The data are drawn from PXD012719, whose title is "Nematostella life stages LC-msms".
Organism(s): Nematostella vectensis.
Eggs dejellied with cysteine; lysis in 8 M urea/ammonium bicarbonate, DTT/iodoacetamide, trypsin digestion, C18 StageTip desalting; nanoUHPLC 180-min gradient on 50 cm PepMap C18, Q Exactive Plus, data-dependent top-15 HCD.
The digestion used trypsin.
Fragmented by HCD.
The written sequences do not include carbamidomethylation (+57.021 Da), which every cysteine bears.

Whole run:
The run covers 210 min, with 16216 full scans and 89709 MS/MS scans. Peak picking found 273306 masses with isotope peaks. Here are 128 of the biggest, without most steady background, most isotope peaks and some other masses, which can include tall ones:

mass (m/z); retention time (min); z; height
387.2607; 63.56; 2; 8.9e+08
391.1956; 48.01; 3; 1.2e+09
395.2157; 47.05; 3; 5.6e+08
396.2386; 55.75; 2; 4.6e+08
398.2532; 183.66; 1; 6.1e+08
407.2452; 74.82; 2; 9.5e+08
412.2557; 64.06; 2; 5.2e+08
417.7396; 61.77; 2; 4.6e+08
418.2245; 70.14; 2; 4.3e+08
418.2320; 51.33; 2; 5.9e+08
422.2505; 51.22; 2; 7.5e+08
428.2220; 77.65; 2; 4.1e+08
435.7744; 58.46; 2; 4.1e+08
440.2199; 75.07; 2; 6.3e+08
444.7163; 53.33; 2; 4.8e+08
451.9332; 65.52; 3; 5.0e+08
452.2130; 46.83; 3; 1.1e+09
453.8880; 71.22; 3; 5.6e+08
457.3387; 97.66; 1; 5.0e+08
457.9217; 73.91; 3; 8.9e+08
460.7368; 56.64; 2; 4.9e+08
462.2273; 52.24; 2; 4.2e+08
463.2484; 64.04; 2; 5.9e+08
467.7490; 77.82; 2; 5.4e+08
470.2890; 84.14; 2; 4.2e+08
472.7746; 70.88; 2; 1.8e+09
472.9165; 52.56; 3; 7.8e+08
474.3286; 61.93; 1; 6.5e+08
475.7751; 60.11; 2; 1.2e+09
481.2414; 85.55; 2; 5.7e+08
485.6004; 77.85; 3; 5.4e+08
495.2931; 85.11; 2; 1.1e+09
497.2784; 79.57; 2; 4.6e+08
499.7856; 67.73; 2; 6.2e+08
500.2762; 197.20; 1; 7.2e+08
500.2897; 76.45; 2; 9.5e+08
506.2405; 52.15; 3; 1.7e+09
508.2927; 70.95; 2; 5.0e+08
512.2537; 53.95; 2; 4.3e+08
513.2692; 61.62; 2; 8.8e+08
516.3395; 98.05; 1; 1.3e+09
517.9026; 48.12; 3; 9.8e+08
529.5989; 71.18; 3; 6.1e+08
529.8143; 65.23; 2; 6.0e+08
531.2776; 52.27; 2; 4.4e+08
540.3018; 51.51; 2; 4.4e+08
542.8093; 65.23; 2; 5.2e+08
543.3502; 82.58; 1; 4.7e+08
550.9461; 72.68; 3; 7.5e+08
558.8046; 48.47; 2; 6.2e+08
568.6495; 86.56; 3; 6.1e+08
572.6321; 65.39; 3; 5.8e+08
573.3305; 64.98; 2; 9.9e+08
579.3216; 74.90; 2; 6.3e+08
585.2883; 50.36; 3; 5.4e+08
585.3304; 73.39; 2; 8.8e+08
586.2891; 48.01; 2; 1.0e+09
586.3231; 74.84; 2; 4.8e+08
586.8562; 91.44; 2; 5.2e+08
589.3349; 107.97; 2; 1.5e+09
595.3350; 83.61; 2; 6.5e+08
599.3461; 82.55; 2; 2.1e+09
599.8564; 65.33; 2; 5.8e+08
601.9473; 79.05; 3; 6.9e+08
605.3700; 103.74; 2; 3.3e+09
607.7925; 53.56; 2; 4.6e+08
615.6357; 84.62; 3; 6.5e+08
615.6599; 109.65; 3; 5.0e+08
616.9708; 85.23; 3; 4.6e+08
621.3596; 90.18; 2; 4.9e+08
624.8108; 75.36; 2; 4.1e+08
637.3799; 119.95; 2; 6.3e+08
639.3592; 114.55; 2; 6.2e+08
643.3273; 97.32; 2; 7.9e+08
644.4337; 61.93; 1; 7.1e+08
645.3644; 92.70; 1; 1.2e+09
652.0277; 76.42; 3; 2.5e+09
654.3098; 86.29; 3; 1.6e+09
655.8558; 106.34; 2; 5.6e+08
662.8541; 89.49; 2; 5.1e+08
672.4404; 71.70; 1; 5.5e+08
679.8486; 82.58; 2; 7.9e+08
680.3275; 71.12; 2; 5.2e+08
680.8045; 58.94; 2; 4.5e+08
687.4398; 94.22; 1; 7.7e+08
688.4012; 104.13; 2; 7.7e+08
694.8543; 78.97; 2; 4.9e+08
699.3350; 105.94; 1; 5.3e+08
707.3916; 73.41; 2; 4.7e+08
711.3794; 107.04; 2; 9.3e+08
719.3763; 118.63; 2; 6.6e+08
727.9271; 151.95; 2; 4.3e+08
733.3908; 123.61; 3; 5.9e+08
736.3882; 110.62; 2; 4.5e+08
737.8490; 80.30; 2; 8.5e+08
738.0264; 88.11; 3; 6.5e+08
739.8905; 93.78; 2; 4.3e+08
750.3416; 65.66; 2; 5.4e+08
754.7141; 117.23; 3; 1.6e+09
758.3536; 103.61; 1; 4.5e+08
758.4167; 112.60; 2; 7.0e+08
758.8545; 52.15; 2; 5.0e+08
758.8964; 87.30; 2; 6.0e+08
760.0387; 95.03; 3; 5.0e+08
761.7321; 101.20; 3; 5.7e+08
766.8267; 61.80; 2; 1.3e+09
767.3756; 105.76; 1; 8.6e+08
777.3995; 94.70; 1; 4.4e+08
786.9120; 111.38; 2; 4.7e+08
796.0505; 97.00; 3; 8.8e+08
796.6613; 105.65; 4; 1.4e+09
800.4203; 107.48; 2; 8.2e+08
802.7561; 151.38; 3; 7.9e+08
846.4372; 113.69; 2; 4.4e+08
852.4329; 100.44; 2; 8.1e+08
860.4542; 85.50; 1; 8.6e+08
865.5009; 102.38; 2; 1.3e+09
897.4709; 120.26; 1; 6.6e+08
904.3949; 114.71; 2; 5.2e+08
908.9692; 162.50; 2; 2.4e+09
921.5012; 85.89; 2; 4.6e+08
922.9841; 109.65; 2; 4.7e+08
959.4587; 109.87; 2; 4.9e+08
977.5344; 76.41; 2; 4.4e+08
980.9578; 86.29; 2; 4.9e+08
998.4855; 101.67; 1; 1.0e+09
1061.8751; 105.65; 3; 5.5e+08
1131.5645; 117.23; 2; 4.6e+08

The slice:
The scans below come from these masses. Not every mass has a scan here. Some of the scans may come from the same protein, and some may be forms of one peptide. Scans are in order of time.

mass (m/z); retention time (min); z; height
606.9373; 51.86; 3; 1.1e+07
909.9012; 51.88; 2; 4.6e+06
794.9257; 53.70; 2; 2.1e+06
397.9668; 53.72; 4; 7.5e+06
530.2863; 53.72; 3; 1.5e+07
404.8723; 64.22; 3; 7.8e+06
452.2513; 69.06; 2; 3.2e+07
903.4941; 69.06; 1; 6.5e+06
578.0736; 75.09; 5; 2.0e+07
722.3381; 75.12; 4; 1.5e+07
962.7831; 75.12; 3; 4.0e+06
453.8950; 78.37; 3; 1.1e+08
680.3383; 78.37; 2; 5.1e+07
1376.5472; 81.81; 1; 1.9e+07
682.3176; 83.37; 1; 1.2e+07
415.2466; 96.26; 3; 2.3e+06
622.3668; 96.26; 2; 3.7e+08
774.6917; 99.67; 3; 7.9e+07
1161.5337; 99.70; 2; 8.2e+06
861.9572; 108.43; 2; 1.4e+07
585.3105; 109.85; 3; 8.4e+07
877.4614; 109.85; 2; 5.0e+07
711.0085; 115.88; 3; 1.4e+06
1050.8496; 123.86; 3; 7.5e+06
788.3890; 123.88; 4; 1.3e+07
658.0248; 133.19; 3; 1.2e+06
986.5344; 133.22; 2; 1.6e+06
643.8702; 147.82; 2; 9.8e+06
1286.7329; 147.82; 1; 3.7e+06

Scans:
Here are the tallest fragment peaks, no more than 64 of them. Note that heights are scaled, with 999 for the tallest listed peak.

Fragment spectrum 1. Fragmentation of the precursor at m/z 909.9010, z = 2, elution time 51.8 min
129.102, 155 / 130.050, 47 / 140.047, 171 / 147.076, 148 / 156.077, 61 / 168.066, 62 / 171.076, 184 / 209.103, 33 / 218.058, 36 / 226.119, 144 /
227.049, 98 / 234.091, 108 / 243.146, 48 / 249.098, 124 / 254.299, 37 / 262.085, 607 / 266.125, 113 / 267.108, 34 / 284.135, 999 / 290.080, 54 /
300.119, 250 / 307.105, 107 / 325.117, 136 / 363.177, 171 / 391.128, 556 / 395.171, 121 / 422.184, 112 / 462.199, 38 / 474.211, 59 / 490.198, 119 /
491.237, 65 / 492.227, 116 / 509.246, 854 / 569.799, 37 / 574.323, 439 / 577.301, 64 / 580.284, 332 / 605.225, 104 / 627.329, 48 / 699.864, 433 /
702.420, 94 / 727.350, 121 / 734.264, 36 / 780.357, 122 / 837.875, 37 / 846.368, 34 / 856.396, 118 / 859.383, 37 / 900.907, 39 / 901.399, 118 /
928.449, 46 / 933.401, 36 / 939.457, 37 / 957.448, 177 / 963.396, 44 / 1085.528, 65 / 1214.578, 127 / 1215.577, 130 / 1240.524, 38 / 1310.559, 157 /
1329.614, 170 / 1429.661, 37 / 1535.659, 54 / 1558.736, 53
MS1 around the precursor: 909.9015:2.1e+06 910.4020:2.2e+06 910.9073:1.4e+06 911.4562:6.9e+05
Best hit: TCEVDEKTEFAPQHQ
Estimated confidence: 0.99
Close rivals: nothing close
Peaks accounted for:
ion	m/z
y1-NH3	130.050
y1	147.076
internal PQ	226.119
a2	234.091
b2	262.085
y2-H2O	266.125
y2-NH3	267.108
y2	284.135
internal CE	290.080
internal PQH	363.177
b3	391.128
y3-NH3	395.171
a4	462.199
b4	490.198
y4-H2O	491.237
y4-NH3	492.227
y4	509.246
y5	580.284
b5	605.225
y6	727.350
b6	734.264
y7	856.396
y14^2+	859.383
p-H2O^2+	900.907
p-NH3^2+	901.399
y8	957.448
b8	963.396
y9	1085.528
y10	1214.578
y10 iso1	1215.577
b11	1310.559
y11	1329.614
b13	1535.659

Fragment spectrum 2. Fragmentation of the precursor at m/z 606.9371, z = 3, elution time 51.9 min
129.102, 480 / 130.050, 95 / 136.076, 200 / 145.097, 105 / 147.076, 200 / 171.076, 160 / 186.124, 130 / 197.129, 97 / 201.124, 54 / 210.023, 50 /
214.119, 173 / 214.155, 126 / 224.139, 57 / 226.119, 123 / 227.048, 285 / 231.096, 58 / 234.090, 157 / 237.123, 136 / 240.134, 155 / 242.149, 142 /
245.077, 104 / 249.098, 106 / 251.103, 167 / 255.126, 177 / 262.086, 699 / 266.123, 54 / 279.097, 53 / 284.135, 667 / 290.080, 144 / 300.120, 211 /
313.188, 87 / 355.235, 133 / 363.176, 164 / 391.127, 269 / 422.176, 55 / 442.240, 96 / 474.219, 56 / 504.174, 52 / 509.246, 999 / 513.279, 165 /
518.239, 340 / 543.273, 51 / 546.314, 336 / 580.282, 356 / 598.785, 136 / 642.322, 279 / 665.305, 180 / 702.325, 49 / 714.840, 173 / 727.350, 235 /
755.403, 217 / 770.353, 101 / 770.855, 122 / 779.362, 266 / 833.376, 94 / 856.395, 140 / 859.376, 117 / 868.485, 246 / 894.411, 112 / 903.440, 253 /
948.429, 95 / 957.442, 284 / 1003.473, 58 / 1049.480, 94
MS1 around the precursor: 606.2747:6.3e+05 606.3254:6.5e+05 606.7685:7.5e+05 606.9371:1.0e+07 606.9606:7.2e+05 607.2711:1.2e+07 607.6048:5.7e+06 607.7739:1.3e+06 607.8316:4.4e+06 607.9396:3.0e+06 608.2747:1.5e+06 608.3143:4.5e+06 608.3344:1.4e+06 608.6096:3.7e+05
The same neutral mass as scan 1, at another charge and at about the same time. Recurring here: that scan's y1, y2, y4, y5, y6, y7, y8 and y14^2+.
Best hit: TCEVDEKTEFAPQHQ
Estimated confidence: 0.99
Close rivals: nothing close
Peaks accounted for:
ion	m/z
y1-NH3	130.050
y1	147.076
internal PQ	226.119
internal TE	231.096
a2	234.090
internal DE	245.077
y4^2+	255.126
b2	262.086
y2-H2O	266.123
y2	284.135
internal CE	290.080
internal PQH	363.176
b3	391.127
internal DEKT	474.219
internal CEVD	504.174
y4	509.246
y9^2+	543.273
y5	580.282
y10-H2O^2+	598.785
y11^2+	665.305
y12^2+	714.840
y6	727.350
y13-H2O^2+	770.353
y13-NH3^2+	770.855
y13^2+	779.362
y7	856.395
y14^2+	859.376
y8	957.442

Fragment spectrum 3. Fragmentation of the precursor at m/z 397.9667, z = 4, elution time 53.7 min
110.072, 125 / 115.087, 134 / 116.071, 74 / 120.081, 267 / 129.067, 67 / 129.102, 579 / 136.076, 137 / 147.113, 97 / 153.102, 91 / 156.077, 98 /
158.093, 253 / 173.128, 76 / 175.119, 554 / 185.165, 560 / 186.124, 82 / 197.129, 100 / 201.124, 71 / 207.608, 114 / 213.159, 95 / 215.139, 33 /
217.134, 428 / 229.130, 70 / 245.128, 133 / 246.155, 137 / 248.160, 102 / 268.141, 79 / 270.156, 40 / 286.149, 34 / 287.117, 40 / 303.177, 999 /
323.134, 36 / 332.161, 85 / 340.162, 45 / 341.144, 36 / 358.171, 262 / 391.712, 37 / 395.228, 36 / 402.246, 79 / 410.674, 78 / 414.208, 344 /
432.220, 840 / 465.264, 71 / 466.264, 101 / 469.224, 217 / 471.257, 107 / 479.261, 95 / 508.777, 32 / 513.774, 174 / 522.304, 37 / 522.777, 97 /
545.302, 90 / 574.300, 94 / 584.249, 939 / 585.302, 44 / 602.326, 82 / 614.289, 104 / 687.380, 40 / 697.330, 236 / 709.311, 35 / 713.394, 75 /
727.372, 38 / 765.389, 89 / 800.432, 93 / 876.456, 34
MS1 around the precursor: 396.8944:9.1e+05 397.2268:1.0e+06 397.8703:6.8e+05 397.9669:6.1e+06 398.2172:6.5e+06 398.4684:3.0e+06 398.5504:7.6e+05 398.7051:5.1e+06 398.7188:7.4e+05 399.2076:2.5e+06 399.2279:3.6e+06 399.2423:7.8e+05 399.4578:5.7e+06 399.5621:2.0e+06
Best hit: KNDLGGKPFSLEGAR
Estimated confidence: 0.99
Close rivals: nothing close
Peaks accounted for:
ion	m/z
immonium F	120.081
internal GA	129.067
y1-NH3	158.093
internal SL-CO	173.128
y1	175.119
internal GK	186.124
internal SL	201.124
y4-H2O^2+	207.608
internal PF-CO	217.134
y2-NH3	229.130
internal PF	245.128
y2	246.155
y3-NH3	286.149
y3	303.177
internal PFS	332.161
b3-H2O	340.162
b3-NH3	341.144
b3	358.171
y4-H2O	414.208
y4	432.220
b4	471.257
b9^2+	479.261
b10-H2O^2+	513.774
b10^2+	522.777
y5	545.302
b6	585.302
b7	713.394
y8	876.456

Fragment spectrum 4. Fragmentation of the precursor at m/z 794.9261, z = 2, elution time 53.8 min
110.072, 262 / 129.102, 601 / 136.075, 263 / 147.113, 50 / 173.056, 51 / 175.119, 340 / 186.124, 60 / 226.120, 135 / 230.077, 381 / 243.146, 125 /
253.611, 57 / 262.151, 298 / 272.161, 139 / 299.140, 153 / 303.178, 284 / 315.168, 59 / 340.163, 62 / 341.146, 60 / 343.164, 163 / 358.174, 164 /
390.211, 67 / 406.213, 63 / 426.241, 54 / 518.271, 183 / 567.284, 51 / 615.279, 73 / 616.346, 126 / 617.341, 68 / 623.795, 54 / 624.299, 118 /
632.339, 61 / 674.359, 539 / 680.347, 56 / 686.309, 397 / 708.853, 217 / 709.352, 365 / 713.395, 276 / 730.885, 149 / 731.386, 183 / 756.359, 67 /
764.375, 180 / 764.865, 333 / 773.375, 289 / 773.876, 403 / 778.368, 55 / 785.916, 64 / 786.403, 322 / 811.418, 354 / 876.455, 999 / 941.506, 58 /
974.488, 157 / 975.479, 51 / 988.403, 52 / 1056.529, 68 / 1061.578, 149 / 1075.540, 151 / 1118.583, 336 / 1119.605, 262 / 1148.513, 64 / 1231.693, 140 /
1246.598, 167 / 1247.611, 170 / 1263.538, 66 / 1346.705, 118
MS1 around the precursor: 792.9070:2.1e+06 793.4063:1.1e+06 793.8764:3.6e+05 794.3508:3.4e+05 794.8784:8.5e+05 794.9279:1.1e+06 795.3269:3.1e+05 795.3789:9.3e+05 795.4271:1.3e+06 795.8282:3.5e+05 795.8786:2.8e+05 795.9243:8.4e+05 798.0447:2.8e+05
The same neutral mass as scan 3, in a different charge state and at about the same time. Recurring here: that scan's b3, b7, y1, y3 and y8.
Best hit: KNDLGGKPFSLEGAR
Estimated confidence: 0.99
Close rivals: nothing close
Peaks accounted for:
ion	m/z
y1	175.119
b2-NH3	226.120
b2	243.146
y3	303.178
b3-H2O	340.163
b3-NH3	341.146
internal NDL	343.164
b3	358.174
y7^2+	390.211
b6-H2O	567.284
y12^2+	616.346
y6	632.339
b7	713.395
y14^2+	730.885
y14^2+ iso1	731.386
p-H2O^2+	785.916
p-NH3^2+	786.403
y8	876.455
y10	1061.578
y11	1118.583
y12	1231.693
y13	1346.705

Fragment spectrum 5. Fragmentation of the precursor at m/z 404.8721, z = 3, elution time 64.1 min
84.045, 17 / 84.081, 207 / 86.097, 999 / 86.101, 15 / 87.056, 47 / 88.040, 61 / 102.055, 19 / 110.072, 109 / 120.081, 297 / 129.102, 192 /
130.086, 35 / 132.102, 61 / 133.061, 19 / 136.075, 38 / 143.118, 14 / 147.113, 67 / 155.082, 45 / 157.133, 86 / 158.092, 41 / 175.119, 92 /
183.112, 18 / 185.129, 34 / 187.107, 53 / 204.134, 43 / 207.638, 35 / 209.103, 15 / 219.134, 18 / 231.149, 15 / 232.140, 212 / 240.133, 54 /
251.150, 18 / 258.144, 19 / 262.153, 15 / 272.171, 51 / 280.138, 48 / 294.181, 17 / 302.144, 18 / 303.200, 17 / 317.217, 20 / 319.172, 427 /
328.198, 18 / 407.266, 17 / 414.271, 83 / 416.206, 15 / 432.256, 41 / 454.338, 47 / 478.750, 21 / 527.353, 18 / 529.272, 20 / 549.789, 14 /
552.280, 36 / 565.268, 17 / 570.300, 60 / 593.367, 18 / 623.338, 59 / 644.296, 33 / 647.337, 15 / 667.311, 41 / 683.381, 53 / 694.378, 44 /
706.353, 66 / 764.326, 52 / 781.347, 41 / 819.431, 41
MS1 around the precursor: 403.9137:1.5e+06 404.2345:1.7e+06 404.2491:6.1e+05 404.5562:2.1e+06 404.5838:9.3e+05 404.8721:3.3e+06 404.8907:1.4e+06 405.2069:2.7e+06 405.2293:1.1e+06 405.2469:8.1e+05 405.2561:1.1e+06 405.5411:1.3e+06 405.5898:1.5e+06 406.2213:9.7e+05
Best hit: KEFFDNLSGR
Estimated confidence: 0.99
Close rivals: nothing close
Peaks accounted for:
ion	m/z
immonium E-H2O	84.045
immonium K-NH3	84.081
immonium L/I	86.097
immonium N	87.056
immonium D	88.040
immonium E	102.055
immonium F	120.081
y1-NH3	158.092
y1	175.119
y2	232.140
b2-H2O	240.133
b2	258.144
y3-NH3	302.144
y3	319.172
y4	432.256
y5-NH3	529.272
b4	552.280
y6-NH3	644.296
b5	667.311
b6-NH3	764.326
b6	781.347

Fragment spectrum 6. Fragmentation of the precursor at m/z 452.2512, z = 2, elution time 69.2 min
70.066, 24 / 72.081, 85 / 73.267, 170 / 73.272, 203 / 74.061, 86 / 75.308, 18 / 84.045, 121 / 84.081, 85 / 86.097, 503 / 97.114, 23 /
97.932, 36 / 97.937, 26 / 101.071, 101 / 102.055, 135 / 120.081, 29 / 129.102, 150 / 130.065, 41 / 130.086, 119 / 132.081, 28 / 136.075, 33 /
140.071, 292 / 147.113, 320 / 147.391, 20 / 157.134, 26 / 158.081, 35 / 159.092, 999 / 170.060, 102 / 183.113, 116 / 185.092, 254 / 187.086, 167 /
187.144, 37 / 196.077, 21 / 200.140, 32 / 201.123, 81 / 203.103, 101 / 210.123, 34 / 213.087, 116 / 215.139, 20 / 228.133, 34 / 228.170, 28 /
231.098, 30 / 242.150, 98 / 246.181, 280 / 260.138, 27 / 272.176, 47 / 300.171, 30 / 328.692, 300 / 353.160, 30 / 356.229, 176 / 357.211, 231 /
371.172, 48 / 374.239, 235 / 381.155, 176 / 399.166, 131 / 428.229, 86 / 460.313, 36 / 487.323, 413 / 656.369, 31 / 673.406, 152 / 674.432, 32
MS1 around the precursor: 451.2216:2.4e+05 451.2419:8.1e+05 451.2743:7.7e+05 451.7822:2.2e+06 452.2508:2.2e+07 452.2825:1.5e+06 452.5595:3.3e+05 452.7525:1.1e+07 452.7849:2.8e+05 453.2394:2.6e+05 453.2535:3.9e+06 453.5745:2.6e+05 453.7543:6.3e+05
Best hit: ETWLQVK
Estimated confidence: 0.98
Close rivals: nothing close
Peaks accounted for:
ion	m/z
immonium V	72.081
immonium T	74.061
immonium E-H2O	84.045
immonium K-NH3	84.081
immonium L/I	86.097
immonium Q	101.071
a1	102.055
y1-H2O	129.102
y1-NH3	130.086
y1	147.113
immonium W	159.092
internal QV-CO	200.140
a2	203.103
b2-H2O	213.087
internal QV	228.133
y2-H2O	228.170
b2	231.098
internal LQ	242.150
y2	246.181
internal WL-CO	272.176
internal WL	300.171
y5-NH3^2+	328.692
y3-H2O	356.229
y3-NH3	357.211
y3	374.239
b3-H2O	399.166
internal WLQ	428.229
y4	487.323
y5	673.406

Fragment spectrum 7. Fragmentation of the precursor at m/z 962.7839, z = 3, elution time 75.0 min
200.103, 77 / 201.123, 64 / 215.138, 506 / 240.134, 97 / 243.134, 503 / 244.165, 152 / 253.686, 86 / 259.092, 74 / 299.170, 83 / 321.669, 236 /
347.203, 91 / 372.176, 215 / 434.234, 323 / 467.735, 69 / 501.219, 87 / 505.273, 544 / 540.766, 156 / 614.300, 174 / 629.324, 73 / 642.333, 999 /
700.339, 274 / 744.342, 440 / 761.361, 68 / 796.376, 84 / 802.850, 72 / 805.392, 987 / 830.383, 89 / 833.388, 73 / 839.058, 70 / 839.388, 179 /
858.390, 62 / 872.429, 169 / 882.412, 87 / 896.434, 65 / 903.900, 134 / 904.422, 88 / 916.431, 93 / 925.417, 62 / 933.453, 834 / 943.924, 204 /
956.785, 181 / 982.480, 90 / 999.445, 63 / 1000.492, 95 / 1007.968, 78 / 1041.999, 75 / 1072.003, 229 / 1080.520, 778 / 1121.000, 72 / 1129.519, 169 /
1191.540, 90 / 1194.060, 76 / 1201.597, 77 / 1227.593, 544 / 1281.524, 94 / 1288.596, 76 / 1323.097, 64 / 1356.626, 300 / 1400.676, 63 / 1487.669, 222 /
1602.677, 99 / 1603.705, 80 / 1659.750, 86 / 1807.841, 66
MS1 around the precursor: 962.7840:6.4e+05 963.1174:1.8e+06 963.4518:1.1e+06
Best hit: LEEEKDKQGNLDMEFFQYHASTAR
Estimated confidence: 0.99
Close rivals: nothing close
Peaks accounted for:
ion	m/z
a2	215.138
b2	243.134
internal EE	259.092
y6^2+	321.669
y3	347.203
b3	372.176
y4	434.234
b4	501.219
y5	505.273
y9^2+	540.766
y10^2+	614.300
y6	642.333
b12^2+	700.339
b6	744.342
y7	805.392
b14^2+	830.383
y21^3+	839.058
y21^3+ iso1	839.388
y14^2+	858.390
b7	872.429
y8-NH3	916.431
y8	933.453
y16^2+	943.924
p-H2O^3+	956.785
b8-H2O	982.480
y17-NH3^2+	999.445
b8	1000.492
y17^2+	1007.968
y18^2+	1072.003
y9	1080.520
y19-NH3^2+	1121.000
y19^2+	1129.519
b19^2+	1191.540
y10	1227.593
y11	1356.626
y12	1487.669
b14	1659.750

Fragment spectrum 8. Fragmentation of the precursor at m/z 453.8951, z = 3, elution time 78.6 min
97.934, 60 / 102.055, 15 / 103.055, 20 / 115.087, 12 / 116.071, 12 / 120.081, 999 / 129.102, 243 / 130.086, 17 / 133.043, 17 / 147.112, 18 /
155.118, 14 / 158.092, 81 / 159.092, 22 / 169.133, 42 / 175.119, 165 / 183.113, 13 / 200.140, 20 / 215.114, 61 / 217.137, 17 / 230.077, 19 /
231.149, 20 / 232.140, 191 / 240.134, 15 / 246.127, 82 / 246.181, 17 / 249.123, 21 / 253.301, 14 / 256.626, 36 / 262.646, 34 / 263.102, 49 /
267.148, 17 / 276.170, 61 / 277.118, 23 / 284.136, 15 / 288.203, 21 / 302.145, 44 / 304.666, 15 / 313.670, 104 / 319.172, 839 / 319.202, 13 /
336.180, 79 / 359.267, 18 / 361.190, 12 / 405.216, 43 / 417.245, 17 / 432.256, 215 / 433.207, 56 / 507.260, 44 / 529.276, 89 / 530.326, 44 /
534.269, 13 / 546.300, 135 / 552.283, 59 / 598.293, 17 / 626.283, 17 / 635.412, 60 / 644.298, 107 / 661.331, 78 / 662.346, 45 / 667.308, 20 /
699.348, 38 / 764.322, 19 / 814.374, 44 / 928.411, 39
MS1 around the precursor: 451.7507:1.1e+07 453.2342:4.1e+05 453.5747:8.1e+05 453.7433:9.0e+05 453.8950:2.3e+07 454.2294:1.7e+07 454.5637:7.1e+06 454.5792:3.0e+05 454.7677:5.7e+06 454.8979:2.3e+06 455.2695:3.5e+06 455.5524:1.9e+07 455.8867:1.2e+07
Against scan 5, this peptide measures about 147.07 Da heavier. Shared peaks include that scan's y1, y2, y3 and y4. Shifted by that mass: scan 5's b2 to 405.216 (b3 here), b4 to 699.348 (b5 here), b5 to 814.374 (b6 here), b6 to 928.411 (b7 here).
Best hit: FKEFFDNLSGR
Estimated confidence: 0.98
Close rivals: nothing close
Peaks accounted for:
ion	m/z
immonium E	102.055
immonium F	120.081
y1-NH3	158.092
y1	175.119
y2-NH3	215.114
internal DN	230.077
y2	232.140
internal EF-CO	249.123
internal FD	263.102
b2	276.170
internal EF	277.118
y3-NH3	302.145
y3	319.172
b3	405.216
y4	432.256
y5-NH3	529.276
b4-H2O	534.269
y5	546.300
b4	552.283
y10-NH3^2+	598.293
y6-NH3	644.298
y6	661.331
b5	699.348
b6	814.374
b7	928.411

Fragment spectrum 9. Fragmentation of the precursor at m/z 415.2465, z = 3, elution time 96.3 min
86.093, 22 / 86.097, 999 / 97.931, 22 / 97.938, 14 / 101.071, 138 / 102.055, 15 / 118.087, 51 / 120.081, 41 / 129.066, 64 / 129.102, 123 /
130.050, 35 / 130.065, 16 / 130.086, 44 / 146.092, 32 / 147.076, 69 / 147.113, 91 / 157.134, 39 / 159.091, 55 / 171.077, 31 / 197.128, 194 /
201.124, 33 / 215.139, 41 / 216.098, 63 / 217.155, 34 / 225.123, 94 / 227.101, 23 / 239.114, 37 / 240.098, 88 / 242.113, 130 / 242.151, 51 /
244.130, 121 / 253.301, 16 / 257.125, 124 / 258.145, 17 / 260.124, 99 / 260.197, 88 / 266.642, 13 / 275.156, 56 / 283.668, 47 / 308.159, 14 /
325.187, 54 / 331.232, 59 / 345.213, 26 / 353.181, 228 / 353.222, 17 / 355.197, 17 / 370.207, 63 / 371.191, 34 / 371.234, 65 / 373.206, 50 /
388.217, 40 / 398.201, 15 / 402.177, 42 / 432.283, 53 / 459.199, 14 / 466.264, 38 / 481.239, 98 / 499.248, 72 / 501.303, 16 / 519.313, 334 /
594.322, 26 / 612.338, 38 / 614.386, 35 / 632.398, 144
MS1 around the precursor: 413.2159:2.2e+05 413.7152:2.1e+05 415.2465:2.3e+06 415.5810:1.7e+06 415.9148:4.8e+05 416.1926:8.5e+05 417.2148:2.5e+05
Best hit: ELQQILSTALK
Estimated confidence: 0.99
Close rivals: nothing close
Peaks accounted for:
ion	m/z
immonium L/I	86.097
immonium Q	101.071
a1	102.055
y1-H2O	129.102
y1-NH3	130.086
y1	147.113
internal LS	201.124
a2	215.139
b2-H2O	225.123
internal STA-H2O	242.113
internal LQ	242.151
internal QQ	257.125
internal STA	260.124
y2	260.197
y3	331.232
b3-H2O	353.181
internal LQQ	370.207
b3	371.191
internal LSTA	373.206
y4	432.283
b4-H2O	481.239
b4	499.248
y9^2+	501.303
y5	519.313
b5-H2O	594.322
b5	612.338
y6-H2O	614.386
y6	632.398

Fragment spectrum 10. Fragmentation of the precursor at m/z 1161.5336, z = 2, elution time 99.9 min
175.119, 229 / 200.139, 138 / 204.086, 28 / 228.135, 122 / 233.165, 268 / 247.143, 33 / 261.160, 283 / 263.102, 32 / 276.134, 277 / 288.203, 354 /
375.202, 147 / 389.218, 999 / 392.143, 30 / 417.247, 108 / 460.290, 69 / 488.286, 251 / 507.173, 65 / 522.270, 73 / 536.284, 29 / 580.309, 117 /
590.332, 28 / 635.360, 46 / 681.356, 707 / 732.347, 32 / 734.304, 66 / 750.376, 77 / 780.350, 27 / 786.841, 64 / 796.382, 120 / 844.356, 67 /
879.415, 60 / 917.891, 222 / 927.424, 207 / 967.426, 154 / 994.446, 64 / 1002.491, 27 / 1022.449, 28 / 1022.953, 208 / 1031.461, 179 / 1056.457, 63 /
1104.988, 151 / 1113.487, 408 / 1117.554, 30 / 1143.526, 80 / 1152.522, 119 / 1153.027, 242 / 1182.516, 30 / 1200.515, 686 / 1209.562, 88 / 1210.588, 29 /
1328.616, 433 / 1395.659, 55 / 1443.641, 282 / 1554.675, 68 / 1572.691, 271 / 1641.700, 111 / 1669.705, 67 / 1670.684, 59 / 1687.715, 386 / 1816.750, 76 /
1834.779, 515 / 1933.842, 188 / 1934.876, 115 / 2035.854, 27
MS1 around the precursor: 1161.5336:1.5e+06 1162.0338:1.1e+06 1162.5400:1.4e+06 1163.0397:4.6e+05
Best hit: IFQVFDEDKSGEMDTYELR
Estimated confidence: 0.99
Close rivals: nothing close
Peaks accounted for:
ion	m/z
y1	175.119
internal QV-CO	200.139
internal QV	228.135
a2	233.165
internal VF	247.143
b2	261.160
internal FD	263.102
internal FQ	276.134
y2	288.203
internal FQV	375.202
b3	389.218
internal FDE	392.143
y3	417.247
a4	460.290
b4	488.286
internal FDED	507.173
internal FQVF	522.270
y4	580.309
b5	635.360
y5	681.356
b6	750.376
y13^2+	786.841
y6	796.382
y14^2+	844.356
b7	879.415
y15^2+	917.891
y7	927.424
y16^2+	967.426
b8	994.446
y17-H2O^2+	1022.449
y17-NH3^2+	1022.953
y17^2+	1031.461
y8	1056.457
y18^2+	1104.988
y9	1113.487
p-H2O^2+	1152.522
p-NH3^2+	1153.027
y10-H2O	1182.516
y10	1200.515
b10	1209.562
y11	1328.616
b12	1395.659
y12	1443.641
y13-H2O	1554.675
y13	1572.691
b14	1641.700
y14-H2O	1669.705
y14-NH3	1670.684
y14	1687.715
y15-H2O	1816.750
y15	1834.779
y16	1933.842

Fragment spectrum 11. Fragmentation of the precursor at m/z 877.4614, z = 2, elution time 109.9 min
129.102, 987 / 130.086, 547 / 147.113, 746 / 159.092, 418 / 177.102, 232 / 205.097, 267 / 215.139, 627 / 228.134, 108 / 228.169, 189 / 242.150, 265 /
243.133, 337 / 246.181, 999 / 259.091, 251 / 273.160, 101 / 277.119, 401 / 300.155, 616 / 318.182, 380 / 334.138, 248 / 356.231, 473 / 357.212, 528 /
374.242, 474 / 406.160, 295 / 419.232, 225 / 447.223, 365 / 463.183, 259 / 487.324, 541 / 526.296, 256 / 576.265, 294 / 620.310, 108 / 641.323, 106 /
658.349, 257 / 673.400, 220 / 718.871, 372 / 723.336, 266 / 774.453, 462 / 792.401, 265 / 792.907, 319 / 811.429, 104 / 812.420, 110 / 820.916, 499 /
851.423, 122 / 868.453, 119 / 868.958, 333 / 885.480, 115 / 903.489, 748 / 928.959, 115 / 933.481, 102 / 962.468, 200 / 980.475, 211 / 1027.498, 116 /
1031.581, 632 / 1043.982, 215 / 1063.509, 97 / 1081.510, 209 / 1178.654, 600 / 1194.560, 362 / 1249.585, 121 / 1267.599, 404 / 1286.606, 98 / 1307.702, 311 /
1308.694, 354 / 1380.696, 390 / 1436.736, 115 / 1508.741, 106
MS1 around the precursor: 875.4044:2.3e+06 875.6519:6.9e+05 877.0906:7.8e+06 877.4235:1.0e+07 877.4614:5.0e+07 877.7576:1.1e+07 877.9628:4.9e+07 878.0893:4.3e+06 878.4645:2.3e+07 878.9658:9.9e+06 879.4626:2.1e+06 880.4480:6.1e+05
Compared with scan 6, the neutral mass is about 850.42 Da heavier. The peaks in common include scan 6's y1, y2, y3, y4 and y5. Moved by the same mass: scan 6's b2 to 1081.510 (b9 here).
Best hit: LGFEEFKETWLQVK
Estimated confidence: 0.99
Close rivals: nothing close
Peaks accounted for:
ion	m/z
y1-H2O	129.102
y1-NH3	130.086
y1	147.113
immonium W	159.092
internal GF-CO	177.102
internal GF	205.097
internal QV	228.134
y2-H2O	228.169
internal LQ	242.150
y2	246.181
internal EE	259.091
internal FE	277.119
b3	318.182
internal GFE	334.138
y3-H2O	356.231
y3-NH3	357.212
y3	374.242
internal FEE	406.160
b4	447.223
internal GFEE	463.183
y4	487.324
b5	576.265
y5	673.400
y11^2+	718.871
b6	723.336
y6	774.453
y12^2+	792.401
y12^2+ iso1	792.907
y13-NH3^2+	812.420
y13^2+	820.916
b7	851.423
p-H2O^2+	868.453
p-NH3^2+	868.958
y7-H2O	885.480
y7	903.489
b8-H2O	962.468
b8	980.475
y8	1031.581
b9-H2O	1063.509
b9	1081.510
y9	1178.654
b10-H2O	1249.585
b10	1267.599
y10	1307.702
y10 iso1	1308.694
b11	1380.696
y11	1436.736
b12	1508.741

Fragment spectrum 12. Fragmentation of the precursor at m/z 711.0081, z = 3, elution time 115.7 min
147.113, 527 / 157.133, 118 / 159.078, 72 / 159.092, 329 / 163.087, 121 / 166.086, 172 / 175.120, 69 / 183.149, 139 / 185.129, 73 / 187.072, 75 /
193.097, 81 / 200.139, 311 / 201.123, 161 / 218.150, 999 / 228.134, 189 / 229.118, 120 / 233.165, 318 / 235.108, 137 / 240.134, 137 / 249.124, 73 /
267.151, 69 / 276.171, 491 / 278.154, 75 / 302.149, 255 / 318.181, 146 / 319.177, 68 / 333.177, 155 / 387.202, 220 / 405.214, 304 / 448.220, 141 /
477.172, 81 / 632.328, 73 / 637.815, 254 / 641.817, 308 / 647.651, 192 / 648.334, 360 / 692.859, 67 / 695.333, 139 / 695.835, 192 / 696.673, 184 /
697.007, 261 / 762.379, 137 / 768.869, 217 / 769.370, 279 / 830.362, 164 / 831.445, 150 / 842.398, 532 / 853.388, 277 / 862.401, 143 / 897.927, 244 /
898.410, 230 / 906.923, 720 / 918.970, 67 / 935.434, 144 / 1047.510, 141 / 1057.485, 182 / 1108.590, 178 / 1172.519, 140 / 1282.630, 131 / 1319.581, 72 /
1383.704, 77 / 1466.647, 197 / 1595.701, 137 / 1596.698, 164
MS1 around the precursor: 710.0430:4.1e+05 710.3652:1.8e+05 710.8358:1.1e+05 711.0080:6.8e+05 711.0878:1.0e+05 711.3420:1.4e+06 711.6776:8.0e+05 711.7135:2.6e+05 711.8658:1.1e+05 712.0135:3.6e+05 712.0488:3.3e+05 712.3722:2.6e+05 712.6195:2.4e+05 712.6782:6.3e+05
Best hit: (+43.01)-FKEFFDNLSGRDGEIDAK
Estimated confidence: 0.85
Close rivals: nothing close
Peaks accounted for:
ion	m/z
y1	147.113
a1	163.087
y2-H2O	200.139
y2-NH3	201.123
y2	218.150
b2-NH3	302.149
b2	319.177
y3	333.177
internal KEF-H2O	387.202
internal KEF	405.214
b3	448.220
y6	632.328
y12^2+	637.815
y17^3+	647.651
y13^2+	695.333
y13^2+ iso1	695.835
y14^2+	768.869
y14^2+ iso1	769.370
y15^2+	842.398
y16-H2O^2+	897.927
y16-NH3^2+	898.410
y16^2+	906.923
y10	1047.510

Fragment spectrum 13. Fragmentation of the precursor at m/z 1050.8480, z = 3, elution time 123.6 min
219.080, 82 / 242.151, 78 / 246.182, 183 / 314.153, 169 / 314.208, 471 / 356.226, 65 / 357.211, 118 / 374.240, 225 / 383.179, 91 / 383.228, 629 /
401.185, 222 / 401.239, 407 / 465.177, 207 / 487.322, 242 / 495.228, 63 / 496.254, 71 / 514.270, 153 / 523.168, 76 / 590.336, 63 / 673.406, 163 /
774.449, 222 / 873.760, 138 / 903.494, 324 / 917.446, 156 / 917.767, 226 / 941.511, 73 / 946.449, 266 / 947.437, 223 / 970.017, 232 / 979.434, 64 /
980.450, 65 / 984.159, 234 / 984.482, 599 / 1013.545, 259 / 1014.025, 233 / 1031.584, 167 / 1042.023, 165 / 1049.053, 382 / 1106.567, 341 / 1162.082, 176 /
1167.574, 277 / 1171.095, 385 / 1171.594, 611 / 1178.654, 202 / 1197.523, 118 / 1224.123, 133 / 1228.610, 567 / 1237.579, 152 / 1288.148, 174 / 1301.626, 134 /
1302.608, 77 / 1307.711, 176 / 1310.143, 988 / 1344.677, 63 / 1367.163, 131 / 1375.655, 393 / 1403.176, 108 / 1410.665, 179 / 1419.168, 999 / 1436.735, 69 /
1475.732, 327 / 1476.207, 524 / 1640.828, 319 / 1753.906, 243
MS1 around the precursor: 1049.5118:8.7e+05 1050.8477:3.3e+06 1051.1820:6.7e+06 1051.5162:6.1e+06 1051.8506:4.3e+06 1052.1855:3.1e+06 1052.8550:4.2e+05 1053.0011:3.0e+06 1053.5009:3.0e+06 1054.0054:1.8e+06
Against scan 11, the neutral mass is about 1396.61 Da heavier. Shared peaks include scan 11's y4, y5, y6, y7, y8, y9, y10 and y11.
Best hit: SIISMYDEDASGKLGFEEFKETWLQVK
Estimated confidence: 0.99
Close rivals: nothing close
Peaks accounted for:
ion	m/z
internal SM	219.080
internal LQ	242.151
y2	246.182
b3	314.208
y3-NH3	357.211
y3	374.240
b4-H2O	383.228
b4	401.239
y4	487.322
internal ISMY	495.228
b5-H2O	514.270
internal YDED	523.168
y5	673.406
y6	774.449
y7	903.494
y15^2+	941.511
y24^3+	946.449
y16^2+	970.017
y17^2+	1013.545
y8	1031.584
y18^2+	1049.053
y19^2+	1106.567
y20-H2O^2+	1162.082
y20^2+	1171.095
y20^2+ iso1	1171.594
y9	1178.654
y21^2+	1228.610
y22-NH3^2+	1301.626
y10	1307.711
y22^2+	1310.143
y23-NH3^2+	1367.163
y23^2+	1375.655
y24-NH3^2+	1410.665
y24^2+	1419.168
y11	1436.735
y25^2+	1475.732
y13	1640.828
y14	1753.906

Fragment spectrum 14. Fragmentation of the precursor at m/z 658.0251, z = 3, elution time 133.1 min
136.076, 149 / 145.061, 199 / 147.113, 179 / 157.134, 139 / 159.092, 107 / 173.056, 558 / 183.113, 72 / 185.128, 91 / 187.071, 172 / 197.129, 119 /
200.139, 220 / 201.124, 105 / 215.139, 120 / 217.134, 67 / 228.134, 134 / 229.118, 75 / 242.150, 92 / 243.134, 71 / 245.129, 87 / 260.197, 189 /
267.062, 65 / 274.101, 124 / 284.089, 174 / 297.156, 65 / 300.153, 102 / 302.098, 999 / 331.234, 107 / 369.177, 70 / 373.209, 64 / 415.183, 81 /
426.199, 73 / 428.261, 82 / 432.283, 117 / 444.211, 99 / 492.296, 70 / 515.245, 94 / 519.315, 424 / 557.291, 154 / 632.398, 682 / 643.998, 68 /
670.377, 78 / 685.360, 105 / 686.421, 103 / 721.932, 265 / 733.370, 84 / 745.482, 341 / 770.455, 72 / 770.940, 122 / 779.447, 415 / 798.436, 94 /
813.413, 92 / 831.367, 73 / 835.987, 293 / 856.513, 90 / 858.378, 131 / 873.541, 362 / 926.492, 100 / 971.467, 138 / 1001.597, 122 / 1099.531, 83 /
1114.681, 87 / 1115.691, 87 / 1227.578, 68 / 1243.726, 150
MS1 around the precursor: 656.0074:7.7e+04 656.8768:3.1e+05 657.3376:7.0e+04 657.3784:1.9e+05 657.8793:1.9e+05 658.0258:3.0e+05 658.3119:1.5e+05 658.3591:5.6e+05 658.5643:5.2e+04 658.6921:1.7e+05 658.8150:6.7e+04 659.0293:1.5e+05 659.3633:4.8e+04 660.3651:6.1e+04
Relative to scan 9, the neutral mass is about 728.34 Da heavier. Recurring here: scan 9's y1, y2, y3, y4, y5 and y6. Moved by the same mass: scan 9's b3 to 1099.531 (b10 here), b4 to 1227.578 (b11 here).
Best hit: DGEIDAKELQQILSTALK
Estimated confidence: 0.99
Close rivals: nothing close
Peaks accounted for:
ion	m/z
a2	145.061
y1	147.113
internal AL-CO	157.134
b2	173.056
internal LS-H2O	183.113
internal AL	185.128
internal GE	187.071
internal AK	200.139
internal LS	201.124
internal EI-CO	215.139
internal ID	229.118
internal LQ	242.150
internal EI	243.134
y2	260.197
a3	274.101
b3-H2O	284.089
internal GEI	300.153
b3	302.098
y3	331.234
internal LSTA	373.209
b4	415.183
y4	432.283
internal DAKE	444.211
y9-H2O^2+	492.296
y5	519.315
y6	632.398
y13^2+	721.932
y7	745.482
y14-NH3^2+	770.940
y14^2+	779.447
y15^2+	835.987
y8-NH3	856.513
b8	858.378
y8	873.541
b9	971.467
y9	1001.597
b10	1099.531
y10	1114.681
y10 iso1	1115.691
b11	1227.578
y11	1243.726

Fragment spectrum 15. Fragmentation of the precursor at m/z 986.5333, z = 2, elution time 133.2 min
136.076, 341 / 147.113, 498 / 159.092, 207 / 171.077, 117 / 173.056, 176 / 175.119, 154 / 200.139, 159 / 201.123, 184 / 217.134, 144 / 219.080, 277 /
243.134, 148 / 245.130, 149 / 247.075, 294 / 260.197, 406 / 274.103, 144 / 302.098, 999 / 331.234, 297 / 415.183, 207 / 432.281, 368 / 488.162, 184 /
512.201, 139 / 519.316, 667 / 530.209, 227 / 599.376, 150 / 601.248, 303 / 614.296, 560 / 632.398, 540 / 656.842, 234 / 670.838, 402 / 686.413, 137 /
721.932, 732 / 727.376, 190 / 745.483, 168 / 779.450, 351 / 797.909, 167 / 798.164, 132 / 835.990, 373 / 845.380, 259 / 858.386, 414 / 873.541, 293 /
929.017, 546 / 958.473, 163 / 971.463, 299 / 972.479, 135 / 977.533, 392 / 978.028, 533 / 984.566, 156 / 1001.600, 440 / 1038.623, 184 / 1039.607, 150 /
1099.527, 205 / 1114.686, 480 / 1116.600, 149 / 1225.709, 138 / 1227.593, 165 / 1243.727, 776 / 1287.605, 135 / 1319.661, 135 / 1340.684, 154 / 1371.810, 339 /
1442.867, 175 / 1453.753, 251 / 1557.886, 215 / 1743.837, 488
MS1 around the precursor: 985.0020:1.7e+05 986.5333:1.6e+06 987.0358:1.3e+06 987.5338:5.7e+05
Same neutral mass as scan 14, at another charge and at about the same time. The peaks in common include that scan's y7, y8, y9, y10, y11, y13^2+, y14^2+ and y15^2+.
Best hit: DGEIDAKELQQILSTALK
Estimated confidence: 0.99
Close rivals: nothing close
Peaks accounted for:
ion	m/z
y1	147.113
b2	173.056
internal AK	200.139
internal LS	201.123
internal EI	243.134
y2	260.197
a3	274.103
b3	302.098
y3	331.234
b4	415.183
y4	432.281
b5-H2O	512.201
y5	519.316
b5	530.209
b6	601.248
b11^2+	614.296
y6	632.398
b12^2+	670.838
y12^2+	686.413
y13^2+	721.932
b13^2+	727.376
y7	745.483
y14^2+	779.450
y15^2+	835.990
b8	858.386
y8	873.541
y17^2+	929.017
b9	971.463
p-H2O^2+	977.533
p-NH3^2+	978.028
y9-NH3	984.566
y9	1001.600
b10	1099.527
y10	1114.686
y11-H2O	1225.709
b11	1227.593
y11	1243.727
y12	1371.810
y13	1442.867
b13	1453.753
y14	1557.886

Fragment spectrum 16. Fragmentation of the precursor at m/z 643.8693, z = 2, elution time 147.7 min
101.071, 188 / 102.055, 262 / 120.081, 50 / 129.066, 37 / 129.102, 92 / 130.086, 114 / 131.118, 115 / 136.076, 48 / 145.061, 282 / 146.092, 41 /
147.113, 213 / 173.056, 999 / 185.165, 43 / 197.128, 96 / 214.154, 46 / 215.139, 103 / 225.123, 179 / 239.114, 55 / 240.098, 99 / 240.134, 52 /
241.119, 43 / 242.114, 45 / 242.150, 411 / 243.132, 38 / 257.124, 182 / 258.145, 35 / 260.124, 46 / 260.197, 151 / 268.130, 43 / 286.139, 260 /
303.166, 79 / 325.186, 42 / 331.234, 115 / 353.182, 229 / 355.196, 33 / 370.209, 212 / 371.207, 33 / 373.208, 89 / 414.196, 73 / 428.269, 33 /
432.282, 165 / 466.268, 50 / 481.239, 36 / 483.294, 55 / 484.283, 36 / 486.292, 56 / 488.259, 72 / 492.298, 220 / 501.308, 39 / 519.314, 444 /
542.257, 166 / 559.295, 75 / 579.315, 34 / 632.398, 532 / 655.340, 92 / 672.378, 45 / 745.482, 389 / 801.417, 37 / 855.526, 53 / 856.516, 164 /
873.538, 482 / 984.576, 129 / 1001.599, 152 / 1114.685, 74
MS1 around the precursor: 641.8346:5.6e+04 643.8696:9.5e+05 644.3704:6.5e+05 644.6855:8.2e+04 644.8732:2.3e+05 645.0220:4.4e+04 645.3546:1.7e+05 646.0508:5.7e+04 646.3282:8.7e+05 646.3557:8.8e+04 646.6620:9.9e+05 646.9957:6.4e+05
Compared with scan 9, the neutral mass is about 43.01 Da heavier. Recurring here: scan 9's y1, y2, y3, y4, y5, y6 and y9^2+. Moved by the same mass: scan 9's b3 to 414.196, b4 to 542.257, b5 to 655.340.
Best hit: (+43.01)-ELQQILSTALK
Estimated confidence: 0.90
Close rivals: nothing close
Peaks accounted for:
ion	m/z
immonium Q	101.071
immonium E	102.055
y1-H2O	129.102
y1-NH3	130.086
a1	145.061
y1	147.113
b1	173.056
internal LQ-CO	214.154
internal STA-H2O	242.114
internal LQ	242.150
internal QQ	257.124
a2	258.145
internal STA	260.124
y2	260.197
b2-H2O	268.130
b2	286.139
y3	331.234
internal LQQ	370.209
internal LSTA	373.208
b3	414.196
y8-H2O^2+	428.269
y4	432.282
internal LQQI	483.294
y9-H2O^2+	492.298
y9^2+	501.308
y5	519.314
b4	542.257
y6	632.398
b5	655.340
y7	745.482
y8-H2O	855.526
y8-NH3	856.516
y8	873.538
y9-NH3	984.576
y9	1001.599
y10	1114.685

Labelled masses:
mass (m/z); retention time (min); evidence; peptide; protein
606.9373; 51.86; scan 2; TCEVDEKTEFAPQHQ; Uncharacterized protein (A7S7W7)
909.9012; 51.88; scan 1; TCEVDEKTEFAPQHQ; Uncharacterized protein (A7S7W7)
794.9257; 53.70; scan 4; KNDLGGKPFSLEGAR; Uncharacterized protein (A7S7W7)
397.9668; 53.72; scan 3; KNDLGGKPFSLEGAR; Uncharacterized protein (A7S7W7)
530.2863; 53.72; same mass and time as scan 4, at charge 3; KNDLGGKPFSLEGAR; Uncharacterized protein (A7S7W7)
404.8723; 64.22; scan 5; KEFFDNLSGR; Uncharacterized protein (A7S7W7)
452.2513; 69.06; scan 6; ETWLQVK; Uncharacterized protein (A7S7W7)
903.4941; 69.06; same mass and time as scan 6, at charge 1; ETWLQVK; Uncharacterized protein (A7S7W7)
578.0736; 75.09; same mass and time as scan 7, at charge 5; LEEEKDKQGNLDMEFFQYHASTAR; Uncharacterized protein (A7S7W7)
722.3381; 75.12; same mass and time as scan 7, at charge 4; LEEEKDKQGNLDMEFFQYHASTAR; Uncharacterized protein (A7S7W7)
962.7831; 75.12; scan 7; LEEEKDKQGNLDMEFFQYHASTAR; Uncharacterized protein (A7S7W7)
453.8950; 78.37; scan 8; FKEFFDNLSGR; Uncharacterized protein (A7S7W7)
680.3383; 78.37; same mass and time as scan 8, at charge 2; FKEFFDNLSGR; Uncharacterized protein (A7S7W7)
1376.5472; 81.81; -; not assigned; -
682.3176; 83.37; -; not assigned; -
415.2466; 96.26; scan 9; ELQQILSTALK; Uncharacterized protein (A7S7W7)
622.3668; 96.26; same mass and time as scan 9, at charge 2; ELQQILSTALK; Uncharacterized protein (A7S7W7)
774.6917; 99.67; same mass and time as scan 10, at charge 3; IFQVFDEDKSGEMDTYELR; Uncharacterized protein (A7S7W7)
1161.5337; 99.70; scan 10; IFQVFDEDKSGEMDTYELR; Uncharacterized protein (A7S7W7)
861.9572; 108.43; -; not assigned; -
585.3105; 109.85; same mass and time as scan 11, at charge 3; LGFEEFKETWLQVK; Uncharacterized protein (A7S7W7)
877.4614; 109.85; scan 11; LGFEEFKETWLQVK; Uncharacterized protein (A7S7W7)
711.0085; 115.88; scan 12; (+43.01)-FKEFFDNLSGRDGEIDAK; Uncharacterized protein (A7S7W7)
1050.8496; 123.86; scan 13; SIISMYDEDASGKLGFEEFKETWLQVK; Uncharacterized protein (A7S7W7)
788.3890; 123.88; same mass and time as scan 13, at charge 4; SIISMYDEDASGKLGFEEFKETWLQVK; Uncharacterized protein (A7S7W7)
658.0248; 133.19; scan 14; DGEIDAKELQQILSTALK; Uncharacterized protein (A7S7W7)
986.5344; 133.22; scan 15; DGEIDAKELQQILSTALK; Uncharacterized protein (A7S7W7)
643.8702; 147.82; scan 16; (+43.01)-ELQQILSTALK; Uncharacterized protein (A7S7W7)
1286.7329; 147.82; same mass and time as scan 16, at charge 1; (+43.01)-ELQQILSTALK; Uncharacterized protein (A7S7W7)

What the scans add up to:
- Scans 1, 2, 3, 4, 5, 6, 7, 8, 9, 10, 11, 12, 13, 14, 15 and 16: 12 peptides of Uncharacterized protein (NEMVEDRAFT_v1g243450, A7S7W7). These scans cover residues 411-434, 482-496, 513-582 and 587-605 of its 678 residues.